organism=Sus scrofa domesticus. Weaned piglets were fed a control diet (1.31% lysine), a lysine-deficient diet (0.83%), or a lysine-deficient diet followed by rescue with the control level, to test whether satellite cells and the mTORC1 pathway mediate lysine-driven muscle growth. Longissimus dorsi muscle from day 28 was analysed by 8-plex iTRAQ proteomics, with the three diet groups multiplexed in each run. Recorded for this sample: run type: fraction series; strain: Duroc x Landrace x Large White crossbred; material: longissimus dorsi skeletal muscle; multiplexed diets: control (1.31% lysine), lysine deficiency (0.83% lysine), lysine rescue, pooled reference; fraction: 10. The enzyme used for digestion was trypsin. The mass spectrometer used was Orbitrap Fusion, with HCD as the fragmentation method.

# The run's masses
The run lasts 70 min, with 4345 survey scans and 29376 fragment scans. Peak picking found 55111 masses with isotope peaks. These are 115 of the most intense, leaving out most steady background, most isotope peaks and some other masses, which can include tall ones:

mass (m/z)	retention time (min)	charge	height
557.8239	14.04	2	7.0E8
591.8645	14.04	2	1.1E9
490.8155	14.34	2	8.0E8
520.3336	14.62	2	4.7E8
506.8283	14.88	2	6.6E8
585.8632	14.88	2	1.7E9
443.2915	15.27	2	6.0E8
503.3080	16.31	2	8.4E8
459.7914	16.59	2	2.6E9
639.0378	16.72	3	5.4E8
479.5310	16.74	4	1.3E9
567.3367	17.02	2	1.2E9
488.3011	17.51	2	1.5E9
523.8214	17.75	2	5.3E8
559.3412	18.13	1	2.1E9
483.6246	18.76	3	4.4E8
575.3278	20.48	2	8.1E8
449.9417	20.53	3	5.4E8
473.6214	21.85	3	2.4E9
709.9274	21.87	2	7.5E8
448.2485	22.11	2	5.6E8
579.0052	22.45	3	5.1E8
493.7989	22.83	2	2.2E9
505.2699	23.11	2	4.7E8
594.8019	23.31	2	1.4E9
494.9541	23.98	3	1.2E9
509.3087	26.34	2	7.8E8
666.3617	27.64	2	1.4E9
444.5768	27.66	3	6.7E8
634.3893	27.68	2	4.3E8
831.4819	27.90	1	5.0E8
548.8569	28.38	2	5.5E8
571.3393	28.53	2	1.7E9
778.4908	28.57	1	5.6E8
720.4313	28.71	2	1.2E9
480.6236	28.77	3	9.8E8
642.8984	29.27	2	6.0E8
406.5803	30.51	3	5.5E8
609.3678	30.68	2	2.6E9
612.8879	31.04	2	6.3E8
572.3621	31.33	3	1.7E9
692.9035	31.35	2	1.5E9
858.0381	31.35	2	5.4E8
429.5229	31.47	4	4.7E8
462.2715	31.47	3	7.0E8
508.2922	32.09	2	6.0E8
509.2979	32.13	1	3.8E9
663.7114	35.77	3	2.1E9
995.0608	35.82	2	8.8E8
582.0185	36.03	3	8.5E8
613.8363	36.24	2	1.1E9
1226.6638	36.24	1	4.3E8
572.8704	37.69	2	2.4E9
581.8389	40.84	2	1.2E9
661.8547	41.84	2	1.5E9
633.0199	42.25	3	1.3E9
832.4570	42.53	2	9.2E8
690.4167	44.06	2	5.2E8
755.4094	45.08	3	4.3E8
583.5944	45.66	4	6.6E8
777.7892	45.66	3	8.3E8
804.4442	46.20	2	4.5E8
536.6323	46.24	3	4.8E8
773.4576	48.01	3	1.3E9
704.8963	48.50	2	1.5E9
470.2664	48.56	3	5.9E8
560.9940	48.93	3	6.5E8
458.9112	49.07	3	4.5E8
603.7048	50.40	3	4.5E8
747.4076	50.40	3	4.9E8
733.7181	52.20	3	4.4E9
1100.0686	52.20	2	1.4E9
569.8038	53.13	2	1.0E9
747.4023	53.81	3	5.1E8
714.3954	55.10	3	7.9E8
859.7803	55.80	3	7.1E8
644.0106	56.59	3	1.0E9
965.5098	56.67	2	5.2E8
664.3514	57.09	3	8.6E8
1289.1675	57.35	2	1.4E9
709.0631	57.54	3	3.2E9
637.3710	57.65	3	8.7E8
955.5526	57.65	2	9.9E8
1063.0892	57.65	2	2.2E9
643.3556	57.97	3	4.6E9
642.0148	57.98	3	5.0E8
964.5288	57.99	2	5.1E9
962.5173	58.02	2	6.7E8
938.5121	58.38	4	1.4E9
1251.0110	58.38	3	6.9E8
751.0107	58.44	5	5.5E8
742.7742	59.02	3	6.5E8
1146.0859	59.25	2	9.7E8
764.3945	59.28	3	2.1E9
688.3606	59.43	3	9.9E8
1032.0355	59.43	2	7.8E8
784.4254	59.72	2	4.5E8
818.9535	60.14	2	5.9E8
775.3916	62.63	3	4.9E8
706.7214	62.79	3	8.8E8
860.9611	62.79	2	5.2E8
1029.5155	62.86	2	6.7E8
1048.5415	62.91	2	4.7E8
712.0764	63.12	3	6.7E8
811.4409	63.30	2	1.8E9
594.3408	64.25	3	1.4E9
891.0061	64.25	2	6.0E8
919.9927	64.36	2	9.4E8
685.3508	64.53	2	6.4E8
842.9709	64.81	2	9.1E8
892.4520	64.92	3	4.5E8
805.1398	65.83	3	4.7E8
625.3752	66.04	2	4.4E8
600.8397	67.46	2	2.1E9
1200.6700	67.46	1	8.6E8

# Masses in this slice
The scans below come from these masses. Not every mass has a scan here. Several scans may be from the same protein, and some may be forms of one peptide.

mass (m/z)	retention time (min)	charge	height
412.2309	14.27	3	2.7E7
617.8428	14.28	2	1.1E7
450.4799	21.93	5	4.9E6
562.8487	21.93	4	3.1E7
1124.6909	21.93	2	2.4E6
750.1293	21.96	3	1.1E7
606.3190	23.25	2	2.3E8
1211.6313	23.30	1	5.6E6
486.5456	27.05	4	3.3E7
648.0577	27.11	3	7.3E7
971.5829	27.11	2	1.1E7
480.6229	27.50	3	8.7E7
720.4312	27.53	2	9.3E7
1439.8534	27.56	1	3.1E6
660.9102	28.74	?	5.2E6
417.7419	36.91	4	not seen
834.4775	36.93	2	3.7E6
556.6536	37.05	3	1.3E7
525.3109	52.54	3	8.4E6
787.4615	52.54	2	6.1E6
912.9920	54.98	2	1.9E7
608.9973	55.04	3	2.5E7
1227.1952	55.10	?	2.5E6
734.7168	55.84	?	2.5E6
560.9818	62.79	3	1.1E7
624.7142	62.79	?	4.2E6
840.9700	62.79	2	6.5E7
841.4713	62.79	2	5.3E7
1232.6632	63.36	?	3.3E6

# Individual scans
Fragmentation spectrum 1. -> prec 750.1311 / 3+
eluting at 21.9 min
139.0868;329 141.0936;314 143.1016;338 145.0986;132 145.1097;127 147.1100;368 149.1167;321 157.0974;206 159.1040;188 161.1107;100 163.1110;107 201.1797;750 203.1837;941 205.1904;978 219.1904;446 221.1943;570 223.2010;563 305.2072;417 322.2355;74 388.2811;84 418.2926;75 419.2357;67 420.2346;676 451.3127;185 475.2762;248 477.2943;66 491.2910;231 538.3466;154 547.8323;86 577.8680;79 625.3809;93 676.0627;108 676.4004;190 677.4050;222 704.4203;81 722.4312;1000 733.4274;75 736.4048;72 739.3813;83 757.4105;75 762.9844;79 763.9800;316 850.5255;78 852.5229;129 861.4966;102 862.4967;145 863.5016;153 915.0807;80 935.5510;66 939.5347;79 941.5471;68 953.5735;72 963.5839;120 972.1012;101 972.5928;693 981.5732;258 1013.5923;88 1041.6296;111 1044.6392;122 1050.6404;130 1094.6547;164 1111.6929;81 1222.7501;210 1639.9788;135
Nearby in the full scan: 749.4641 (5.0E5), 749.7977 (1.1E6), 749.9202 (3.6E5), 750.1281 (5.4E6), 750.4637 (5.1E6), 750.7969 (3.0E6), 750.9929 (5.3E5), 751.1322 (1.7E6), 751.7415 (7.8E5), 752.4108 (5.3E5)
Assignments: y1 at 451.3127, y2 at 538.3466, y3 at 625.3809, y4 at 722.4312, y5^2 at 577.8680, y8^2 at 915.0807, b1 at 420.2346, b2 at 852.5229, b3 at 981.5732, b3^2 at 491.2910, b4 at 1094.6547, b4^2 at 547.8323, b5^2 at 763.9800, y4-18 at 704.4203, a3 at 953.5735
Call: [+304.2054]-DK[+304.2054]EIK[+304.2054]PSSK[+304.2054]
Conf.: very strong
Source protein: a variant or close relative of Titin (A0A480SN35)

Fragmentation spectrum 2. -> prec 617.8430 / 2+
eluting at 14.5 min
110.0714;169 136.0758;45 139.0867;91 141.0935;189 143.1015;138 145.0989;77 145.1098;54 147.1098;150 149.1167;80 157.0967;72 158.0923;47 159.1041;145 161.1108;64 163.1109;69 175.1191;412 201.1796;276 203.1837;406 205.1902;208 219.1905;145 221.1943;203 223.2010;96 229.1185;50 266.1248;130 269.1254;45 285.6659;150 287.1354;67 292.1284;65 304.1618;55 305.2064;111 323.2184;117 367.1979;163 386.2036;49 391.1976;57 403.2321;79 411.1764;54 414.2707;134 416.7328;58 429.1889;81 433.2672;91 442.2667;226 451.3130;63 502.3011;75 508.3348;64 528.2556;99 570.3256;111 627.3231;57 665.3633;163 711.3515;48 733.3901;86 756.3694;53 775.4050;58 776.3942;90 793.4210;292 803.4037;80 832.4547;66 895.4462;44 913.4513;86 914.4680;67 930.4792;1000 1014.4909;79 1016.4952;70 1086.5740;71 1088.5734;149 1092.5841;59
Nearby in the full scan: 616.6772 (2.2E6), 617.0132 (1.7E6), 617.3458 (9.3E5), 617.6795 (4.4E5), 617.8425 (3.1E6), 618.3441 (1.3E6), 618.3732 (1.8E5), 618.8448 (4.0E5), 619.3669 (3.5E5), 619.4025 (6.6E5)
Assignments: y1 at 175.1191, y2 at 304.1618, y3 at 403.2321, y4 at 502.3011, y5 at 665.3633, y6 at 793.4210, b1 at 442.2667, b2 at 570.3256, b3 at 733.3901, b4 at 832.4547, b4^2 at 416.7328, y1-17 at 158.0923, y2-17 at 287.1354, y3-17 at 386.2036, y6-18 at 775.4050, y6-17 at 776.3942, a1 at 414.2707, internal-QYV at 391.1976, immonium H at 110.0714, immonium Y at 136.0758
Call: [+304.2054]-HQYVVER
Conf.: very strong
Source protein: a variant or close relative of Titin (A0A480SN35)

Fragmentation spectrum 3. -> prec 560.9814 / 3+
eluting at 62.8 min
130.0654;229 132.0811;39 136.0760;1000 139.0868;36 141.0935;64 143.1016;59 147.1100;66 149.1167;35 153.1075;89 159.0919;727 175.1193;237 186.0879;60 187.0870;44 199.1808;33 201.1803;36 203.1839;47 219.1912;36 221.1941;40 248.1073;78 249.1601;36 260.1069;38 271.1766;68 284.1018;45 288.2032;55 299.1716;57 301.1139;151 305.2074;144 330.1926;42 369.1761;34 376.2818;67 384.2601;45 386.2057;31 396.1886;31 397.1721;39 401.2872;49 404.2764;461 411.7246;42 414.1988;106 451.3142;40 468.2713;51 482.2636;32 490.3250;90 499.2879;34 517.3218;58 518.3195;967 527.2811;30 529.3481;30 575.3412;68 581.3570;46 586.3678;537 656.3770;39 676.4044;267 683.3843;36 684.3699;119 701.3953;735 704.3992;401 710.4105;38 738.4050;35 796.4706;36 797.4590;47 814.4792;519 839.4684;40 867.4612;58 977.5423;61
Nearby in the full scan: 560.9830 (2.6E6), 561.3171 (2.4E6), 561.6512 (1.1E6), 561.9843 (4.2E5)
Assignments: y1 at 175.1193, y2 at 288.2032, y3 at 401.2872, y4 at 529.3481, y5 at 586.3678, y6 at 701.3953, y7 at 814.4792, y8 at 977.5423, b2 at 518.3195, b3 at 704.3992, b4 at 867.4612, y2-17 at 271.1766, y3-17 at 384.2601, y6-17 at 684.3699, y7-17 at 797.4590, a2 at 490.3250, a3 at 676.4044, a4 at 839.4684, internal-GQ at 186.0879, internal-GQL at 299.1716, internal-N[+0.9840]GQ at 301.1139, internal-LN[+0.9840]GQ at 414.1988, immonium Y at 136.0760, immonium W at 159.0919
Call: [+304.2054]-VNWYLN[+0.9840]GQLIR
Conf.: very strong
Source protein: a variant or close relative of Titin (A0A480SN35)

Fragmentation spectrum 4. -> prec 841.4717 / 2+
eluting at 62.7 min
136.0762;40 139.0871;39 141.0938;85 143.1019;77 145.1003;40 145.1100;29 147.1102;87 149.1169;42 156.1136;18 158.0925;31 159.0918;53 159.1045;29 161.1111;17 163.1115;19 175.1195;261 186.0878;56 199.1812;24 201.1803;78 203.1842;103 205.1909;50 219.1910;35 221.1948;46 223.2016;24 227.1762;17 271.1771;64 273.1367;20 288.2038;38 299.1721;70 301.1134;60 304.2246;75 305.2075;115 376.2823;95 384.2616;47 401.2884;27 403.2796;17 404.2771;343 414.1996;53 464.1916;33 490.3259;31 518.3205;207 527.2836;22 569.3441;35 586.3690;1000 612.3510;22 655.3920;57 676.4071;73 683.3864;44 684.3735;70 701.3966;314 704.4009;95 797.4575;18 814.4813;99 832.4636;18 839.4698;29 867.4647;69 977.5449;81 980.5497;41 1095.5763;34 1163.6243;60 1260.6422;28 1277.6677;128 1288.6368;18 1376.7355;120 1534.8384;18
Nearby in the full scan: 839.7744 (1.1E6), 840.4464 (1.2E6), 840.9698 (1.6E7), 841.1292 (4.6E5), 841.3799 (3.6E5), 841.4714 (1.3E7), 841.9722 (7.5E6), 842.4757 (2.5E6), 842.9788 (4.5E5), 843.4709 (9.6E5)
Assignments: y1 at 175.1195, y2 at 288.2038, y3 at 401.2884, y5 at 586.3690, y6 at 701.3966, y7 at 814.4813, y8 at 977.5449, y9 at 1163.6243, y10 at 1277.6677, b2 at 518.3205, b3 at 704.4009, b4 at 867.4647, b5 at 980.5497, b6 at 1095.5763, y1-17 at 158.0925, y2-17 at 271.1771, y3-17 at 384.2616, y5-17 at 569.3441, y6-17 at 684.3735, y7-17 at 797.4575, y10-17 at 1260.6422, a2 at 490.3259, a3 at 676.4071, a4 at 839.4698, precursor-17^2 at 832.4636, internal-GQ at 186.0878, internal-LI-28 at 199.1812, internal-LI at 227.1762, internal-GQL at 299.1721, internal-N[+0.9840]GQ at 301.1134, internal-LN[+0.9840]GQ at 414.1996, internal-NWY at 464.1916, immonium Y at 136.0762, immonium W at 159.0918
Call: [+304.2054]-VNWYLN[+0.9840]GQLIR picked at isotope +1
Conf.: strong
Source protein: a variant or close relative of Titin (A0A480SN35)

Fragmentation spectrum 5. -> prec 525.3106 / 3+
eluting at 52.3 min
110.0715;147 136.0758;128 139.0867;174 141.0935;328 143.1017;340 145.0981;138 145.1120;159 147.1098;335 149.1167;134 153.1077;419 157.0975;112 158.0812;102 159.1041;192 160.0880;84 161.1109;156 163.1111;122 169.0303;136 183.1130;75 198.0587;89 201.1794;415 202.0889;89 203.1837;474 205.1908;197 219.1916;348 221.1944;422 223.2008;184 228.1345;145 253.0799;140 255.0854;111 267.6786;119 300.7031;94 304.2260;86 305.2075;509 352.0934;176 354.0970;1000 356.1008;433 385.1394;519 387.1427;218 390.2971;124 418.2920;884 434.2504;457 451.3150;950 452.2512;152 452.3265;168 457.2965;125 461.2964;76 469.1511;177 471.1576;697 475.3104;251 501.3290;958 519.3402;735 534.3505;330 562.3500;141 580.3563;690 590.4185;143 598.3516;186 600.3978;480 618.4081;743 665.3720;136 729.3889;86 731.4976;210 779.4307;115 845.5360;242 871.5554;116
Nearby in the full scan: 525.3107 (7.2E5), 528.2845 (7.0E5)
Assignments: y1 at 451.3150, y2 at 598.3516, y3 at 729.3889, b1 at 418.2920, b2 at 519.3402, b3 at 618.4081, b4 at 731.4976, b5 at 845.5360, y2-64 at 534.3505, y4-64 at 779.4307, b2-18 at 501.3290, b3-18 at 600.3978, a1 at 390.2971, a3 at 590.4185
Call: [+304.2054]-LTVLNMM[+15.9949]K[+304.2054]
Conf.: strong
Next best: [+304.2054]-LTVLNM[+15.9949]MK[+304.2054] (very weak)
Source protein: a variant or close relative of Titin (A0A480SN35)

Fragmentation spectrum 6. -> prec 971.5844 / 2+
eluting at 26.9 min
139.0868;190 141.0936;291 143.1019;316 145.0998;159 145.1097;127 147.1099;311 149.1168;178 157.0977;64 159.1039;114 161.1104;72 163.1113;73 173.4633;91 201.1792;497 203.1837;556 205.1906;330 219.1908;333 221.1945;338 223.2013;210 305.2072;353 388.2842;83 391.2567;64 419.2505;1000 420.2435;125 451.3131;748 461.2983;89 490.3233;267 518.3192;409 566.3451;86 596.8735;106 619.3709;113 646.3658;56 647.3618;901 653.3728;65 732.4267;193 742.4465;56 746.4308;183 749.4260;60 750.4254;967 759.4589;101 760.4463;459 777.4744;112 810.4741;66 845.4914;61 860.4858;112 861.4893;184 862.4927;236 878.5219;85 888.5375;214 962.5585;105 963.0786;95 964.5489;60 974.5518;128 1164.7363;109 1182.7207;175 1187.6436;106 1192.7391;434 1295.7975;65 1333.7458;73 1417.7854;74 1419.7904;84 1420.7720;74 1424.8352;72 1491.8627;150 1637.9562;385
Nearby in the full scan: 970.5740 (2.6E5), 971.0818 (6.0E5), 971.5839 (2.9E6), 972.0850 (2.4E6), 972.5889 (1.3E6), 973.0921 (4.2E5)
Assignments: y1 at 451.3131, y2 at 566.3451, y3 at 653.3728, y4 at 750.4254, y5 at 1182.7207, y6 at 1295.7975, y7 at 1424.8352, b1 at 419.2505, b2 at 518.3192, b3 at 647.3618, b4 at 760.4463, b5 at 1192.7391, b5^2 at 596.8735, b8 at 1491.8627, b8^2 at 746.4308, a1 at 391.2567, a2 at 490.3233, a3 at 619.3709, precursor-17^2 at 963.0786
Call: [+304.2054]-NVEIK[+304.2054]PSDK[+304.2054]
Conf.: very strong
Source protein: a variant or close relative of Titin (A0A480SN35)

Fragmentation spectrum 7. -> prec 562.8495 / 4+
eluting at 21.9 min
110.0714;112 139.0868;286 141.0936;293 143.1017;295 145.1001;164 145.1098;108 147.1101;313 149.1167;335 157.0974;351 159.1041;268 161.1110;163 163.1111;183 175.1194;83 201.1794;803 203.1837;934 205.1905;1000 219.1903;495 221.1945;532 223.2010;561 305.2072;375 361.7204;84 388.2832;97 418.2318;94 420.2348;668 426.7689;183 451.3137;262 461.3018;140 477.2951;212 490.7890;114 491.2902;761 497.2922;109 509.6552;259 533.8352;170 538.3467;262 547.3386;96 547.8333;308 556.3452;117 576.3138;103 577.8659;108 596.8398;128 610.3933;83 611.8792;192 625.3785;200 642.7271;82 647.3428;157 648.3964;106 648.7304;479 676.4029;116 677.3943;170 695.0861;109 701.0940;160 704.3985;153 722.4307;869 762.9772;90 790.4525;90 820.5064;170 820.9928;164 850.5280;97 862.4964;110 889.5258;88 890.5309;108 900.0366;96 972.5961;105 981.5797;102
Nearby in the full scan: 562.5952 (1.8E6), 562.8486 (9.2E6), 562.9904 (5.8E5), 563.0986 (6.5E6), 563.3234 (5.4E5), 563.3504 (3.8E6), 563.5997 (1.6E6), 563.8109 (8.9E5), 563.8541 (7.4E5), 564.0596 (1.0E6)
The same neutral mass as scan 1, at another charge and at about the same time. Shared peaks include scan 1's b3, b3^2, b4^2, y1, y2, y3, y4 and y5^2.
Assignments: y1 at 451.3137, y2 at 538.3467, y3 at 625.3785, y4 at 722.4307, y4^2 at 361.7204, y5^2 at 577.8659, y8^3 at 610.3933, b1 at 420.2348, b2^2 at 426.7689, b3 at 981.5797, b3^2 at 491.2902, b4^2 at 547.8333, b5^3 at 509.6552, b8-18^2 at 890.5309
Call: [+304.2054]-DK[+304.2054]EIK[+304.2054]PSSK[+304.2054]
Conf.: very strong
Source protein: a variant or close relative of Titin (A0A480SN35)

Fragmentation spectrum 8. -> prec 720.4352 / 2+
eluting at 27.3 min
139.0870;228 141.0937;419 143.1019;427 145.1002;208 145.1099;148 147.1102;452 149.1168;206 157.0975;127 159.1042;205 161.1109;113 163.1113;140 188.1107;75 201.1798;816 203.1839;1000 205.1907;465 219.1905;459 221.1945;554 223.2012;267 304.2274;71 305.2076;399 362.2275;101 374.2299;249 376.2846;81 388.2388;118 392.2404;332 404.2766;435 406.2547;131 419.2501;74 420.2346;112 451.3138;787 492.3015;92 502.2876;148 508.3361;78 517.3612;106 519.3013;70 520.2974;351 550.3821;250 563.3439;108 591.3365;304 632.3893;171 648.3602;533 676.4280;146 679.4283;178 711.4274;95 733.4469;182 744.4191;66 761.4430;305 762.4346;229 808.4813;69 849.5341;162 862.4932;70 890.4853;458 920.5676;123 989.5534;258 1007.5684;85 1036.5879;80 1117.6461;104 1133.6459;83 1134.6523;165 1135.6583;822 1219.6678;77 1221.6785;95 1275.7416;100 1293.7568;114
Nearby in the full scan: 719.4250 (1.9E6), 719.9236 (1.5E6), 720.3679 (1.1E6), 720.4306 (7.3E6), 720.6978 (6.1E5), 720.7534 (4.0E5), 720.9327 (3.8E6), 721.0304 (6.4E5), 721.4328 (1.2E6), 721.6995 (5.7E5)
Assignments: y1 at 451.3138, y2 at 550.3821, y3 at 679.4283, y5 at 849.5341, y6 at 920.5676, b1 at 392.2404, b2 at 520.2974, b3 at 591.3365, b4 at 648.3602, b5 at 761.4430, b6 at 890.4853, b7 at 989.5534, b2-18 at 502.2876, b5-17 at 744.4191, a2 at 492.3015, a3 at 563.3439, a5 at 733.4469, a6 at 862.4932, precursor-18^2 at 711.4274
Call: [+304.2054]-SQAGIEVK[+304.2054]
Conf.: very strong
Source protein: a variant or close relative of Titin (A0A480SN35)

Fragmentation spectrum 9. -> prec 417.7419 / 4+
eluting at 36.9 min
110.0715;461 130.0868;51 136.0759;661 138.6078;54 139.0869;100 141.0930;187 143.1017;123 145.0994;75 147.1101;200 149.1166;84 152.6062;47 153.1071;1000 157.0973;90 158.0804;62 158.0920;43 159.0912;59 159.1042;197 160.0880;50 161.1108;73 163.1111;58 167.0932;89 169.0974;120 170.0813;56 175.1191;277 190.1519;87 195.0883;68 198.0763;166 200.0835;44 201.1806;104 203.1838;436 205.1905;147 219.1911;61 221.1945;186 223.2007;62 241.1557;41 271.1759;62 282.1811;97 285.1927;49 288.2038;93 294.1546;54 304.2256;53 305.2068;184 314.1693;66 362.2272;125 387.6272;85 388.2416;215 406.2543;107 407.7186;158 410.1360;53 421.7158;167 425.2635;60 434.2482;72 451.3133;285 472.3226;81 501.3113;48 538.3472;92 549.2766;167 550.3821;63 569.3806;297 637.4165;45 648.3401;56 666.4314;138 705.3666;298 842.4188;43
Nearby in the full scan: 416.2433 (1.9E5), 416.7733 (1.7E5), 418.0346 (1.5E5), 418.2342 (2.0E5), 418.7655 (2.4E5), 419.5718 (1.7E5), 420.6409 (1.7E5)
Assignments: y1 at 451.3133, y2 at 550.3821, b1 at 434.2482, b2 at 549.2766, b3 at 648.3401, b4 at 705.3666, b5 at 842.4188, b5^2 at 421.7158, a1 at 406.2543, internal-VGH at 294.1546, immonium H at 110.0715, immonium Y at 136.0759, whole tag at 305.2068
Call: [+304.2054]-EDVGHYIVK[+304.2054]
Conf.: very strong
Source protein: a variant or close relative of Titin (A0A480SN35)

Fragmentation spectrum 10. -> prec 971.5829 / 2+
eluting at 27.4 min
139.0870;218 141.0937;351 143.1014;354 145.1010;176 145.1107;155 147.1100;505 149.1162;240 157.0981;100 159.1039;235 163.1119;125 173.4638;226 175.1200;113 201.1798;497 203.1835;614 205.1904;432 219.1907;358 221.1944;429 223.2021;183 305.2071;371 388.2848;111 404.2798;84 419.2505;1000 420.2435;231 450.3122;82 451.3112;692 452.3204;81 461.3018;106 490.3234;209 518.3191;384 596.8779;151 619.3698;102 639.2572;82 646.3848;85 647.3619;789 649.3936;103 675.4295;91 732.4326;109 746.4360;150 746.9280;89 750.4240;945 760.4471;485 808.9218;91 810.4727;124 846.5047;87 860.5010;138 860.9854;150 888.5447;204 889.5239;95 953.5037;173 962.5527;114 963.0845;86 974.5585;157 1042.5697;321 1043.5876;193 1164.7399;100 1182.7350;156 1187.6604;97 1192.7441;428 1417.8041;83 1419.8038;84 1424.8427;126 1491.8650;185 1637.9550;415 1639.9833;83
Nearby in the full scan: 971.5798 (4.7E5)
The same precursor as scan 6 and at about the same time. The peaks in common include that scan's b5, b5^2, b8, b8^2, y1, y4, y5 and y7.
Assignments: y1 at 451.3112, y4 at 750.4240, y5 at 1182.7350, y7 at 1424.8427, b1 at 419.2505, b2 at 518.3191, b3 at 647.3619, b4 at 760.4471, b5 at 1192.7441, b5^2 at 596.8779, b8 at 1491.8650, b8^2 at 746.4360, y4-18 at 732.4326, y5-18 at 1164.7399, a2 at 490.3234, a3 at 619.3698, precursor-17^2 at 963.0845, internal-EIK[+304.2054] at 675.4295
Call: [+304.2054]-NVEIK[+304.2054]PSDK[+304.2054]
Conf.: very strong
Source protein: a variant or close relative of Titin (A0A480SN35)

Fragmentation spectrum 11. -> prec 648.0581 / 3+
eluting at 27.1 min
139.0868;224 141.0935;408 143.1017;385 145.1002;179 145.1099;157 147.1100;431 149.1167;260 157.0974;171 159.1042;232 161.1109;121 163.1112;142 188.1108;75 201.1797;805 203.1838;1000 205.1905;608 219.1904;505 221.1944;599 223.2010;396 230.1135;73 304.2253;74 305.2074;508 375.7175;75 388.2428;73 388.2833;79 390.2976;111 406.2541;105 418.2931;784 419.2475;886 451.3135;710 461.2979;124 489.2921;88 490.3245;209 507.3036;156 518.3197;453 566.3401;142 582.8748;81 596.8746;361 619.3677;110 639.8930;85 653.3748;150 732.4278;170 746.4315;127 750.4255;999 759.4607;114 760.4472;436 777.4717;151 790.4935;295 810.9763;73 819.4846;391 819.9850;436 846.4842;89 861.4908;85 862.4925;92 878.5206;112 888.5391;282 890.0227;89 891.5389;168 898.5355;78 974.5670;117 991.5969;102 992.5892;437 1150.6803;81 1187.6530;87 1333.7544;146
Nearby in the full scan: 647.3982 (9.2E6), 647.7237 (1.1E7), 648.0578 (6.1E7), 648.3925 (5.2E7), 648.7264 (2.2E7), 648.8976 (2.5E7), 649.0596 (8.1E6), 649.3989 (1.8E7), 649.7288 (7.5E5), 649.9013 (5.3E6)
The same neutral mass as scan 10, at another charge and at about the same time. Recurring here: that scan's b1, b2, b4, b5^2, b8^2, y1 and y4.
Assignments: y1 at 451.3135, y2 at 566.3401, y3 at 653.3748, y4 at 750.4255, y4^2 at 375.7175, b1 at 419.2475, b2 at 518.3197, b4 at 760.4472, b5^2 at 596.8746, b8^2 at 746.4315, y6-17^2 at 639.8930, a2 at 490.3245, a3 at 619.3677
Call: [+304.2054]-NVEIK[+304.2054]PSDK[+304.2054]
Conf.: very strong
Source protein: a variant or close relative of Titin (A0A480SN35)

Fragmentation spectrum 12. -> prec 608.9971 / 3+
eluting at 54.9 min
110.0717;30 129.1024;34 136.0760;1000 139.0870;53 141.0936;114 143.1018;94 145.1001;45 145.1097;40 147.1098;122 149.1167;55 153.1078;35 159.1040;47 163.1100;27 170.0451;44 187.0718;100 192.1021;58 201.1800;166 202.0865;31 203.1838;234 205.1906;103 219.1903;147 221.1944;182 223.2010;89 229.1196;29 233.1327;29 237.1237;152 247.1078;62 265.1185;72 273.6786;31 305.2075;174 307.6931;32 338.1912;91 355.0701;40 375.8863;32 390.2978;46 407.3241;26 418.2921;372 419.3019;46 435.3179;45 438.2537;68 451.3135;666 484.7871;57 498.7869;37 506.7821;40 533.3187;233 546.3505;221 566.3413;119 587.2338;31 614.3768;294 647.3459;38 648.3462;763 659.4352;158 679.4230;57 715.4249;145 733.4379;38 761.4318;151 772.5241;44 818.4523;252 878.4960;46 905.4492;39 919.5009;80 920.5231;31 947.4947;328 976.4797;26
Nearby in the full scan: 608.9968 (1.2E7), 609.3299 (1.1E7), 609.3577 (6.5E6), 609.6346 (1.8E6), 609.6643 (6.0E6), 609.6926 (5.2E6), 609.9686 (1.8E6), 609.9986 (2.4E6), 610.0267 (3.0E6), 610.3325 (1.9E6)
Assignments: y1 at 451.3135, y2 at 614.3768, y2^2 at 307.6931, y3 at 715.4249, y4 at 878.4960, b1 at 418.2921, b2 at 533.3187, b3 at 648.3462, b4 at 761.4318, b5 at 818.4523, b6 at 947.4947, a1 at 390.2978, a4 at 733.4379, a6 at 919.5009, internal-GE at 187.0718, internal-YT-28 at 237.1237, internal-YT-18 at 247.1078, internal-YT at 265.1185, immonium Y at 136.0760
Call: [+304.2054]-LDDIGEYTYK[+304.2054]
Conf.: very strong
Source protein: a variant or close relative of Titin (A0A480SN35)

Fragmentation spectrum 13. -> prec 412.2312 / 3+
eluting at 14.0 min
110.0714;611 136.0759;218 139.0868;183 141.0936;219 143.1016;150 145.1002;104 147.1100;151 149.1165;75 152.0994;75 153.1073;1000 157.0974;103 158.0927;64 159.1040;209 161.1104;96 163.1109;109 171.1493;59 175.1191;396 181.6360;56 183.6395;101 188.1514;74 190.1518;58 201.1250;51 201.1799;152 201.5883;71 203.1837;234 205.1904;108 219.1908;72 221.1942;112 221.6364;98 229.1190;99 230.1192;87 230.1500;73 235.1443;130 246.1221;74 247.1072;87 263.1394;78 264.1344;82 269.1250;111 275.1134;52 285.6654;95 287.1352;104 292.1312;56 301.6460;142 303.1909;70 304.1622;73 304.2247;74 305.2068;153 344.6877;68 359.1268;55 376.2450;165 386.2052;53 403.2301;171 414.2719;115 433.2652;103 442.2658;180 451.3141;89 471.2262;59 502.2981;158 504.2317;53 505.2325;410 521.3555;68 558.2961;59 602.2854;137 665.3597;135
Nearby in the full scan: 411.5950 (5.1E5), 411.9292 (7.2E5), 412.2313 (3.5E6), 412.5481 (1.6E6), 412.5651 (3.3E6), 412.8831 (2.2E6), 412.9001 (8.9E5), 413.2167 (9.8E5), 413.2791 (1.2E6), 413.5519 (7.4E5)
Same neutral mass as scan 2, in a different charge state and at about the same time. Shared peaks include scan 2's b1, y1, y2, y3, y4 and y5.
Assignments: y1 at 175.1191, y2 at 304.1622, y3 at 403.2301, y4 at 502.2981, y5 at 665.3597, b1 at 442.2658, b1^2 at 221.6364, b2^2 at 285.6654, y1-17 at 158.0927, y2-17 at 287.1352, y3-17 at 386.2052, a1 at 414.2719, immonium H at 110.0714, immonium Y at 136.0759
Call: [+304.2054]-HQYVVER
Conf.: very strong
Source protein: a variant or close relative of Titin (A0A480SN35)

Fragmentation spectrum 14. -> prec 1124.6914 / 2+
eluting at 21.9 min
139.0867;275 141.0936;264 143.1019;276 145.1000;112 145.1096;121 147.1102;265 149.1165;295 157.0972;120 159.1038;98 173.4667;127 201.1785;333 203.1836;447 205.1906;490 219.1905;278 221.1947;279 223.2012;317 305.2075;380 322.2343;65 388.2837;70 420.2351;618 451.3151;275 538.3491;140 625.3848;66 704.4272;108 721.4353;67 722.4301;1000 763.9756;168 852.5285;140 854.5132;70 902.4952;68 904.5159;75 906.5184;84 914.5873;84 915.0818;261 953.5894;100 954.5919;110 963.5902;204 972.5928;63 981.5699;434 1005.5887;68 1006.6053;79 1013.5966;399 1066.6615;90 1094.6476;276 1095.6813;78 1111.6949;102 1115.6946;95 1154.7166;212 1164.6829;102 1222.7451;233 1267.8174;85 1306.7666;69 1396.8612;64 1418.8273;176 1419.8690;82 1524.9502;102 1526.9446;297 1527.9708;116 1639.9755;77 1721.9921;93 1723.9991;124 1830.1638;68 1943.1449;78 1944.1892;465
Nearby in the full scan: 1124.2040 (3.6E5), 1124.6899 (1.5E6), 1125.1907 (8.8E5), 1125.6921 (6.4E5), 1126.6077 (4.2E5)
The same neutral mass as scan 7, at another charge and at about the same time. Shared peaks include that scan's b1, b3, y1, y2, y3 and y4.
Assignments: y1 at 451.3151, y2 at 538.3491, y3 at 625.3848, y4 at 722.4301, y5 at 1154.7166, y6 at 1267.8174, y7 at 1396.8612, y8^2 at 915.0818, b1 at 420.2351, b2 at 852.5285, b3 at 981.5699, b4 at 1094.6476, b5 at 1526.9446, b5^2 at 763.9756, y4-18 at 704.4272, b3-18 at 963.5902, a3 at 953.5894, a4 at 1066.6615, precursor-18^2 at 1115.6946, whole tag at 305.2075, a3 iso1 at 954.5919
Call: [+304.2054]-DK[+304.2054]EIK[+304.2054]PSSK[+304.2054]
Conf.: very strong
Source protein: a variant or close relative of Titin (A0A480SN35)

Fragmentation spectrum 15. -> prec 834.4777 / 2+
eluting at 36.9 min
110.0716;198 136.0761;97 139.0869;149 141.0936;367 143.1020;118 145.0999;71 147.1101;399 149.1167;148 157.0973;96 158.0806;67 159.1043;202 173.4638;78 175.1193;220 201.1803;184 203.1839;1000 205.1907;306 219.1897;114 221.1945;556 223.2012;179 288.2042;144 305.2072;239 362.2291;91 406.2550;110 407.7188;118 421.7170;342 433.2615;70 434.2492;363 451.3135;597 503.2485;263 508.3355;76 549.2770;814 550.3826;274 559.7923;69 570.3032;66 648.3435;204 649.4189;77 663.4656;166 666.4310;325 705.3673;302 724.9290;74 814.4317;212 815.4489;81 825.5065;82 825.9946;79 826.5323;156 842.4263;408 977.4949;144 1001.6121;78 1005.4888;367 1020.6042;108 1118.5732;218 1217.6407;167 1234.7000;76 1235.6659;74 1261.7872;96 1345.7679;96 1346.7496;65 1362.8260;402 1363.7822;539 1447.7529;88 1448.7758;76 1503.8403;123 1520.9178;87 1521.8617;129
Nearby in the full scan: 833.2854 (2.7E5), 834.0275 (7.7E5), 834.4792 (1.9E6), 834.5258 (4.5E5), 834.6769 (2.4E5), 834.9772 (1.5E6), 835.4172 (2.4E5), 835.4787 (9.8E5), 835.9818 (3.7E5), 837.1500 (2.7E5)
Same neutral mass as scan 9, at another charge and at about the same time. Shared peaks include scan 9's b1, b2, b3, b4, b5, b5^2, y1 and y2.
Assignments: y1 at 451.3135, y2 at 550.3826, y3 at 663.4656, y4 at 826.5323, y6 at 1020.6042, y8 at 1234.7000, b1 at 434.2492, b2 at 549.2770, b3 at 648.3435, b4 at 705.3673, b5 at 842.4263, b5^2 at 421.7170, b6 at 1005.4888, b6^2 at 503.2485, b7 at 1118.5732, b7^2 at 559.7923, b8 at 1217.6407, a1 at 406.2550, a5 at 814.4317, a6 at 977.4949, immonium H at 110.0716, immonium Y at 136.0761
Call: [+304.2054]-EDVGHYIVK[+304.2054]
Conf.: very strong
Source protein: a variant or close relative of Titin (A0A480SN35)

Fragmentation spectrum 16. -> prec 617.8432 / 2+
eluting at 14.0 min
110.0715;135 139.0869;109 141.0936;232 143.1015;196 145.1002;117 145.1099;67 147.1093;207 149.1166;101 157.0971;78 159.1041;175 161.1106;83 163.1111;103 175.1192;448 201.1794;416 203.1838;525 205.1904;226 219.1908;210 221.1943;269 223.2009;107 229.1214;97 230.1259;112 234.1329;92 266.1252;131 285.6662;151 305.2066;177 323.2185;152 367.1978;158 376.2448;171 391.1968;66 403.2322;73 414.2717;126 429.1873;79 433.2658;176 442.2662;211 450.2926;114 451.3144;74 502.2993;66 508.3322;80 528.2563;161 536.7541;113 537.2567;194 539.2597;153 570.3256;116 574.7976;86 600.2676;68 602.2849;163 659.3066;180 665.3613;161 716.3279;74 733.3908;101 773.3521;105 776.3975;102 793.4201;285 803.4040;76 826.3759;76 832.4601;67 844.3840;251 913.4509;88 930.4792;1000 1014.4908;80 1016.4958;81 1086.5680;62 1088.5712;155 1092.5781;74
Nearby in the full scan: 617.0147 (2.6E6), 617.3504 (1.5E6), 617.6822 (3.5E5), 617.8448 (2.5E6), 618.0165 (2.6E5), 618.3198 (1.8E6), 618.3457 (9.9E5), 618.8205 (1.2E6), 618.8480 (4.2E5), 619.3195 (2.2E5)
Same neutral mass as scan 13, at another charge and at about the same time. Shared peaks include that scan's b1, y1, y3, y4 and y5.
Assignments: y1 at 175.1192, y3 at 403.2322, y4 at 502.2993, y5 at 665.3613, y6 at 793.4201, b1 at 442.2662, b2 at 570.3256, b3 at 733.3908, b4 at 832.4601, y6-17 at 776.3975, a1 at 414.2717, immonium H at 110.0715
Call: [+304.2054]-HQYVVER
Conf.: very strong
Source protein: a variant or close relative of Titin (A0A480SN35)

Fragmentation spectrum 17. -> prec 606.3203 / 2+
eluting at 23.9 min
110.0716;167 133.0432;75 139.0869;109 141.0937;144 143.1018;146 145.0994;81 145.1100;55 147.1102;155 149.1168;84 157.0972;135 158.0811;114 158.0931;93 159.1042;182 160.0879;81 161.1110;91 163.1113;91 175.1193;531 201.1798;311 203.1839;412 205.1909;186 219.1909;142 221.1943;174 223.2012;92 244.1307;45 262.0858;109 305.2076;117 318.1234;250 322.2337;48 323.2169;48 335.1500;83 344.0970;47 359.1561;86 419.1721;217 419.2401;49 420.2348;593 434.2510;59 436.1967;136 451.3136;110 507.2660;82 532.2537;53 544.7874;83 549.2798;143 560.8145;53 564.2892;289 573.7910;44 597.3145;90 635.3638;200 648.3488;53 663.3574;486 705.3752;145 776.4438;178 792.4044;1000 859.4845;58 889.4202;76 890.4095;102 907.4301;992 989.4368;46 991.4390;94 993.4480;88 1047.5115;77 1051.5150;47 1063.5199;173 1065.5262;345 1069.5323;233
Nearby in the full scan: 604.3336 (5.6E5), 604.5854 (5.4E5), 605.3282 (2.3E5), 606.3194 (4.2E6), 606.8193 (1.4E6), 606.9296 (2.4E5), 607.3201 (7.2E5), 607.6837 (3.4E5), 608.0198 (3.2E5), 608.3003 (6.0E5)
Assignments: y1 at 175.1193, y2 at 335.1500, y3 at 436.1967, y4 at 549.2798, y5 at 648.3488, y6 at 705.3752, y7 at 792.4044, b1 at 420.2348, b2 at 507.2660, b3 at 564.2892, b4 at 663.3574, b5 at 776.4438, y1-17 at 158.0931, y2-17 at 318.1234, y3-17 at 419.1721, y4-17 at 532.2537, b6-18 at 859.4845, a4 at 635.3638, precursor-18^2 at 597.3145, internal-GV at 157.0972, internal-SGV at 244.1307, internal-TC[+57.0215] at 262.0858, immonium C(cam) at 133.0432
Call: [+304.2054]-DSGVITC[+57.0215]R
Conf.: very strong
Source protein: a variant or close relative of Titin (A0A480SN35)

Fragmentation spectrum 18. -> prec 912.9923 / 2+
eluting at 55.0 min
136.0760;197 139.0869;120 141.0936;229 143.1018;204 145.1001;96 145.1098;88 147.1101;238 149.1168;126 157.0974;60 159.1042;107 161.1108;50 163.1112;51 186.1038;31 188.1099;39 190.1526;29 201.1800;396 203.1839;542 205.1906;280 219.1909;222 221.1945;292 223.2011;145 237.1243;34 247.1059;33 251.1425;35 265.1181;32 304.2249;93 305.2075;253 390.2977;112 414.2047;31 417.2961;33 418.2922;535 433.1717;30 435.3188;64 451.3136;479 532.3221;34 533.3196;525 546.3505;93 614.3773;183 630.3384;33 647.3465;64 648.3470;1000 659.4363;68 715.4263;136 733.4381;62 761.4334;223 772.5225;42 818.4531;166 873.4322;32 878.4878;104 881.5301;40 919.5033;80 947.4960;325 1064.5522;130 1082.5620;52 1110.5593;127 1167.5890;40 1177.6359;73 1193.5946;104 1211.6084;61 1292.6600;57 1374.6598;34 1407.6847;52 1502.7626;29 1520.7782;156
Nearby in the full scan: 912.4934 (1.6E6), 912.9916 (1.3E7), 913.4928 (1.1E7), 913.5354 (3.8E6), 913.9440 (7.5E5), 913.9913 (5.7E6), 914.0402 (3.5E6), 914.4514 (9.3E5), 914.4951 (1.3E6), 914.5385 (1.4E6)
Same neutral mass as scan 12, at another charge and at about the same time. Shared peaks include scan 12's b3, b4, b5, b6, y1, y2, y3 and y4.
Assignments: y1 at 451.3136, y2 at 614.3773, y3 at 715.4263, y4 at 878.4878, y6 at 1064.5522, y7 at 1177.6359, y8 at 1292.6600, y9 at 1407.6847, b1 at 418.2922, b2 at 533.3196, b3 at 648.3470, b4 at 761.4334, b5 at 818.4531, b6 at 947.4960, b7 at 1110.5593, b8 at 1211.6084, b9 at 1374.6598, b3-18 at 630.3384, b8-18 at 1193.5946, a1 at 390.2977, a4 at 733.4381, a6 at 919.5033, a7 at 1082.5620, internal-YT-28 at 237.1243, internal-YT-18 at 247.1059, internal-YT at 265.1181, immonium Y at 136.0760
Call: [+304.2054]-LDDIGEYTYK[+304.2054]
Conf.: very strong
Source protein: a variant or close relative of Titin (A0A480SN35)

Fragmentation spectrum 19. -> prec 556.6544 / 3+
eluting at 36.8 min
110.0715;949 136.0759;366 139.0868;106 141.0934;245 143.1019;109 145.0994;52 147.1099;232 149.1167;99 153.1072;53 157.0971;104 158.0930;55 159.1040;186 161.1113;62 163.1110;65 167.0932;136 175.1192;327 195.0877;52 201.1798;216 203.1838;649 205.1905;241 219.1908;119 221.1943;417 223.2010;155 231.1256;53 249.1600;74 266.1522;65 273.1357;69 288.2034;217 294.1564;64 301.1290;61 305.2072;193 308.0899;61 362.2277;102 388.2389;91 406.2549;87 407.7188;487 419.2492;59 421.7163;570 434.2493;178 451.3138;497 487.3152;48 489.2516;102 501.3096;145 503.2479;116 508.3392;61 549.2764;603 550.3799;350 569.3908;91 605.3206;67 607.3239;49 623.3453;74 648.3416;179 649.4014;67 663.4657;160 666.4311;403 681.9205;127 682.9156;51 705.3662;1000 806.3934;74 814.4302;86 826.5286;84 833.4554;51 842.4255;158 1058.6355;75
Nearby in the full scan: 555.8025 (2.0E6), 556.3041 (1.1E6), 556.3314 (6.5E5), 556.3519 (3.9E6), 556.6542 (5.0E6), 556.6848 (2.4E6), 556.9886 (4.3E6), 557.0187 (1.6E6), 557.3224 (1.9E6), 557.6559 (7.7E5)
The same neutral mass as scan 15, in a different charge state and at about the same time. The peaks in common include scan 15's b4, b5, b5^2, b6^2, y1, y2, y3 and y4.
Assignments: y1 at 451.3138, y2 at 550.3799, y3 at 663.4657, y4 at 826.5286, b1 at 434.2493, b2 at 549.2764, b3 at 648.3416, b4 at 705.3662, b5 at 842.4255, b5^2 at 421.7163, b6^2 at 503.2479, a1 at 406.2549, a5 at 814.4302, internal-VG at 157.0971, internal-GH-28 at 167.0932, internal-GH at 195.0877, internal-HY at 301.1290, immonium H at 110.0715, immonium Y at 136.0759
Call: [+304.2054]-EDVGHYIVK[+304.2054]
Conf.: very strong
Source protein: a variant or close relative of Titin (A0A480SN35)

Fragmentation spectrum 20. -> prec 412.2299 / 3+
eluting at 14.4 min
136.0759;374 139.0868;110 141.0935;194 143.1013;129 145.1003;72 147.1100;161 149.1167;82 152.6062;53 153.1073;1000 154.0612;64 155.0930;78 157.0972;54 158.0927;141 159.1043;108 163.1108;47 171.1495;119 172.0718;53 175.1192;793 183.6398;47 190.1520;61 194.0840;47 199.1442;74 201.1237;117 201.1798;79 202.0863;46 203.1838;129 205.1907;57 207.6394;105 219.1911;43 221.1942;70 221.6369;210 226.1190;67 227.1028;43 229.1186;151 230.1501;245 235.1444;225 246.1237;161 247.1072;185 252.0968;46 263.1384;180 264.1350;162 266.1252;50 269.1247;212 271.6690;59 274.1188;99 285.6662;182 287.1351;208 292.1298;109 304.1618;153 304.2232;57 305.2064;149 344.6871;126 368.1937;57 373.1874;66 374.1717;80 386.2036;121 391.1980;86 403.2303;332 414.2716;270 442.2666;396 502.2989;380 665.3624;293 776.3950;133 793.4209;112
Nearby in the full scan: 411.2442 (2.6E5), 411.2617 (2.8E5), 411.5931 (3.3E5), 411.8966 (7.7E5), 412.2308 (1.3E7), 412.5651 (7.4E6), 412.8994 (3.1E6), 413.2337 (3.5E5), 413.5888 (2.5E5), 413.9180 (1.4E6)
Same neutral mass as scan 2, in a different charge state and at about the same time. The peaks in common include that scan's y1, y2, y3, y4, y5 and y6.
Assignments: y1 at 175.1192, y2 at 304.1618, y3 at 403.2303, y4 at 502.2989, y5 at 665.3624, y6 at 793.4209, b1^2 at 221.6369, b2^2 at 285.6662, y1-17 at 158.0927, y2-17 at 287.1351, y3-17 at 386.2036, y6-17 at 776.3950, internal-VV-28 at 171.1495, internal-VV at 199.1442, internal-VE-28 at 201.1237, internal-VE at 229.1186, internal-YV-28 at 235.1444, internal-YV at 263.1384, internal-QY-28 at 264.1350, internal-QY at 292.1298, internal-QYV at 391.1980, immonium Y at 136.0759
Call: [+304.2054]-HQYVVER
Conf.: very strong
Source protein: a variant or close relative of Titin (A0A480SN35)

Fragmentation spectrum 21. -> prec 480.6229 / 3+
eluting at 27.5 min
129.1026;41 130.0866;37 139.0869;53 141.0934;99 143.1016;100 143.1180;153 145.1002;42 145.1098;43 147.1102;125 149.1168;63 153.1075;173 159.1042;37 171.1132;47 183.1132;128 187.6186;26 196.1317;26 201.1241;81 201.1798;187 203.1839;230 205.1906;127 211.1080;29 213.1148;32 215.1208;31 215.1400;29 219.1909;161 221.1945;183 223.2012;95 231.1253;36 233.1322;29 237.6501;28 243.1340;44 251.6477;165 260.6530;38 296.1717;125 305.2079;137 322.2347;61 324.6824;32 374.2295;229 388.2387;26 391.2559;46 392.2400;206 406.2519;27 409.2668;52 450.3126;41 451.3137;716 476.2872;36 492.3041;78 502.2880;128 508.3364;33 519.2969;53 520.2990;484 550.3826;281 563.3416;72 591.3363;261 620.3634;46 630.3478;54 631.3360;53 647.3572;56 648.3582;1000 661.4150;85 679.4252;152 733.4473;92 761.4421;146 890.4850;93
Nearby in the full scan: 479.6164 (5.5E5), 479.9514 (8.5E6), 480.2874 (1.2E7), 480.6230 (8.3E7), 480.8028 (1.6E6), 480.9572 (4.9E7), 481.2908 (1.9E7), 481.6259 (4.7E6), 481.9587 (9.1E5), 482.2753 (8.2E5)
Same neutral mass as scan 8, at another charge and at about the same time. Shared peaks include that scan's b2, b3, b4, b5, b6, y1, y2 and y3.
Assignments: y1 at 451.3137, y2 at 550.3826, y3 at 679.4252, b1 at 392.2400, b2 at 520.2990, b3 at 591.3363, b4 at 648.3582, b5 at 761.4421, b6 at 890.4850, y3-18 at 661.4150, b2-18 at 502.2880, b4-18 at 630.3478, b4-17 at 631.3360, a2 at 492.3041, a3 at 563.3416, a4 at 620.3634, a5 at 733.4473, internal-GI-28 at 143.1180, internal-GI at 171.1132, internal-IE at 243.1340, whole tag at 305.2079
Call: [+304.2054]-SQAGIEVK[+304.2054]
Conf.: very strong
Source protein: a variant or close relative of Titin (A0A480SN35)

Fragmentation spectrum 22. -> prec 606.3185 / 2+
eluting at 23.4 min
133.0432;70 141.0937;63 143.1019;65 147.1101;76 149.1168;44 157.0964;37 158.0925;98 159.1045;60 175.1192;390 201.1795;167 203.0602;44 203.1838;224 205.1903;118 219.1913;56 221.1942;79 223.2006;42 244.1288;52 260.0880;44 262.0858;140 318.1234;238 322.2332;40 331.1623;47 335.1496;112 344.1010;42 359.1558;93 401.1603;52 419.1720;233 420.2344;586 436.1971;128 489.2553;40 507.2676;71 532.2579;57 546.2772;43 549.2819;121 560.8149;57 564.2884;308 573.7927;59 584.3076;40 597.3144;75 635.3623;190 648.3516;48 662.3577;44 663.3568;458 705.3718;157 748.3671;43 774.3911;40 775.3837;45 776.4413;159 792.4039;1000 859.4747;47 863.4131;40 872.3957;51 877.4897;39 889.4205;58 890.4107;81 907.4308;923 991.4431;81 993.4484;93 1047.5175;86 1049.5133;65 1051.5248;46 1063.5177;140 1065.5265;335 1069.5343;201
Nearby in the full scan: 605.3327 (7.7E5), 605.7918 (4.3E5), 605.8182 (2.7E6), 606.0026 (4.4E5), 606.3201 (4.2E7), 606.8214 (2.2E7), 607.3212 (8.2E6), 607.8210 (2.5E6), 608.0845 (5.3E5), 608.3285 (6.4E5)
Same precursor as scan 17 and at about the same time. Recurring here: that scan's b5, y1, y2, y3, y4, y5, y6 and y7.
Assignments: y1 at 175.1192, y2 at 335.1496, y3 at 436.1971, y4 at 549.2819, y5 at 648.3516, y6 at 705.3718, y7 at 792.4039, b1 at 420.2344, b2 at 507.2676, b3 at 564.2884, b4 at 663.3568, b5 at 776.4413, b6 at 877.4897, y1-17 at 158.0925, y2-17 at 318.1234, y3-17 at 419.1720, y4-17 at 532.2579, y7-18 at 774.3911, y7-17 at 775.3837, b2-18 at 489.2553, b3-18 at 546.2772, b6-18 at 859.4747, a4 at 635.3623, precursor-18^2 at 597.3144, internal-GV at 157.0964, internal-SGV at 244.1288, internal-TC[+57.0215] at 262.0858, immonium C(cam) at 133.0432
Call: [+304.2054]-DSGVITC[+57.0215]R
Conf.: very strong
Source protein: a variant or close relative of Titin (A0A480SN35)

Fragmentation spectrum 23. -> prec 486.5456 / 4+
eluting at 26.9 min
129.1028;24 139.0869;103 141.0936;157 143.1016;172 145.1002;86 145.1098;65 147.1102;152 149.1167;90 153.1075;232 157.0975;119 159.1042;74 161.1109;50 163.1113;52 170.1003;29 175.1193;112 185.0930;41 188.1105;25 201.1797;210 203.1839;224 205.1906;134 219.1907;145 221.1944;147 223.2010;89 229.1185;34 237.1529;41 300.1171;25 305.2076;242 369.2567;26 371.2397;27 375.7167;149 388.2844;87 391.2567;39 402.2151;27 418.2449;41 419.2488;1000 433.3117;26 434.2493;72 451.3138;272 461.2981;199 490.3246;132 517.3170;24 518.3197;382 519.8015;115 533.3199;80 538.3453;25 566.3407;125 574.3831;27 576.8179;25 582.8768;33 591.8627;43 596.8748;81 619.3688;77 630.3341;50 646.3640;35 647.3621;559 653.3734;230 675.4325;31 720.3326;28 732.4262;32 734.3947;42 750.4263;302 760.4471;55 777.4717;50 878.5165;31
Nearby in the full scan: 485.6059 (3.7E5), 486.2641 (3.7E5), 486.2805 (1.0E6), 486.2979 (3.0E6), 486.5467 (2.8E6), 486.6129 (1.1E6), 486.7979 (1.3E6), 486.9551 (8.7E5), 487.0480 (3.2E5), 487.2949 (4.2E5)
Assignments: y1 at 451.3138, y2 at 566.3407, y3 at 653.3734, y4 at 750.4263, y4^2 at 375.7167, y5^2 at 591.8627, b1 at 419.2488, b2 at 518.3197, b3 at 647.3621, b4 at 760.4471, b5^2 at 596.8748, b3-17 at 630.3341, a1 at 391.2567, a2 at 490.3246, a3 at 619.3688, internal-VE at 229.1185, internal-PSD at 300.1171, internal-EIK[+304.2054] at 675.4325, whole tag at 305.2076
Call: [+304.2054]-NVEIK[+304.2054]PSDK[+304.2054] picked at isotope +1
Conf.: very strong
Source protein: a variant or close relative of Titin (A0A480SN35)

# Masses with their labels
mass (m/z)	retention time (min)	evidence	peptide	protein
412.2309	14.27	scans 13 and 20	[+304.2054]-HQYVVER	a variant or close relative of Titin (A0A480SN35)
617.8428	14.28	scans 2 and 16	[+304.2054]-HQYVVER	a variant or close relative of Titin (A0A480SN35)
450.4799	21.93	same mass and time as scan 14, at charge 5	[+304.2054]-DK[+304.2054]EIK[+304.2054]PSSK[+304.2054]	a variant or close relative of Titin (A0A480SN35)
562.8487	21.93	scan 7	[+304.2054]-DK[+304.2054]EIK[+304.2054]PSSK[+304.2054]	a variant or close relative of Titin (A0A480SN35)
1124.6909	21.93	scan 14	[+304.2054]-DK[+304.2054]EIK[+304.2054]PSSK[+304.2054]	a variant or close relative of Titin (A0A480SN35)
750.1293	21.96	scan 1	[+304.2054]-DK[+304.2054]EIK[+304.2054]PSSK[+304.2054]	a variant or close relative of Titin (A0A480SN35)
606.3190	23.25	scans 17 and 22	[+304.2054]-DSGVITC[+57.0215]R	a variant or close relative of Titin (A0A480SN35)
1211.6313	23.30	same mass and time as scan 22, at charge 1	[+304.2054]-DSGVITC[+57.0215]R	a variant or close relative of Titin (A0A480SN35)
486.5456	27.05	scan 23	[+304.2054]-NVEIK[+304.2054]PSDK[+304.2054] picked at isotope +1	a variant or close relative of Titin (A0A480SN35)
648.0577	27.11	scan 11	[+304.2054]-NVEIK[+304.2054]PSDK[+304.2054]	a variant or close relative of Titin (A0A480SN35)
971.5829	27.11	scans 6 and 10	[+304.2054]-NVEIK[+304.2054]PSDK[+304.2054]	a variant or close relative of Titin (A0A480SN35)
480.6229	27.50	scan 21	[+304.2054]-SQAGIEVK[+304.2054]	a variant or close relative of Titin (A0A480SN35)
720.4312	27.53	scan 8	[+304.2054]-SQAGIEVK[+304.2054]	a variant or close relative of Titin (A0A480SN35)
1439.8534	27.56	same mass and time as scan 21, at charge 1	[+304.2054]-SQAGIEVK[+304.2054]	a variant or close relative of Titin (A0A480SN35)
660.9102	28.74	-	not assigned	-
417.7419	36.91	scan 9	[+304.2054]-EDVGHYIVK[+304.2054]	a variant or close relative of Titin (A0A480SN35)
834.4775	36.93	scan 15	[+304.2054]-EDVGHYIVK[+304.2054]	a variant or close relative of Titin (A0A480SN35)
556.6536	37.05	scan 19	[+304.2054]-EDVGHYIVK[+304.2054]	a variant or close relative of Titin (A0A480SN35)
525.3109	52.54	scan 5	[+304.2054]-LTVLNMM[+15.9949]K[+304.2054] (site uncertain)	a variant or close relative of Titin (A0A480SN35)
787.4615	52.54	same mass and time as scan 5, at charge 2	[+304.2054]-LTVLNMM[+15.9949]K[+304.2054] (site uncertain)	a variant or close relative of Titin (A0A480SN35)
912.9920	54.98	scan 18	[+304.2054]-LDDIGEYTYK[+304.2054]	a variant or close relative of Titin (A0A480SN35)
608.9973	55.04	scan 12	[+304.2054]-LDDIGEYTYK[+304.2054]	a variant or close relative of Titin (A0A480SN35)
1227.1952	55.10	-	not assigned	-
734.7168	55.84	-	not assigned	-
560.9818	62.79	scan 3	[+304.2054]-VNWYLN[+0.9840]GQLIR	a variant or close relative of Titin (A0A480SN35)
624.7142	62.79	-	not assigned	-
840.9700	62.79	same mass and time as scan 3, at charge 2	[+304.2054]-VNWYLN[+0.9840]GQLIR	a variant or close relative of Titin (A0A480SN35)
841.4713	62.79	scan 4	[+304.2054]-VNWYLN[+0.9840]GQLIR picked at isotope +1	a variant or close relative of Titin (A0A480SN35)
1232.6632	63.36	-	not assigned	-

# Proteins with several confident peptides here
- Scans 1, 2, 3, 4, 5, 6, 7, 8, 9, 10, 11, 12, 13, 14, 15, 16, 17, 18, 19, 20, 21, 22 and 23: 9 peptides of Titin (A0A480SN35) or of its close relatives.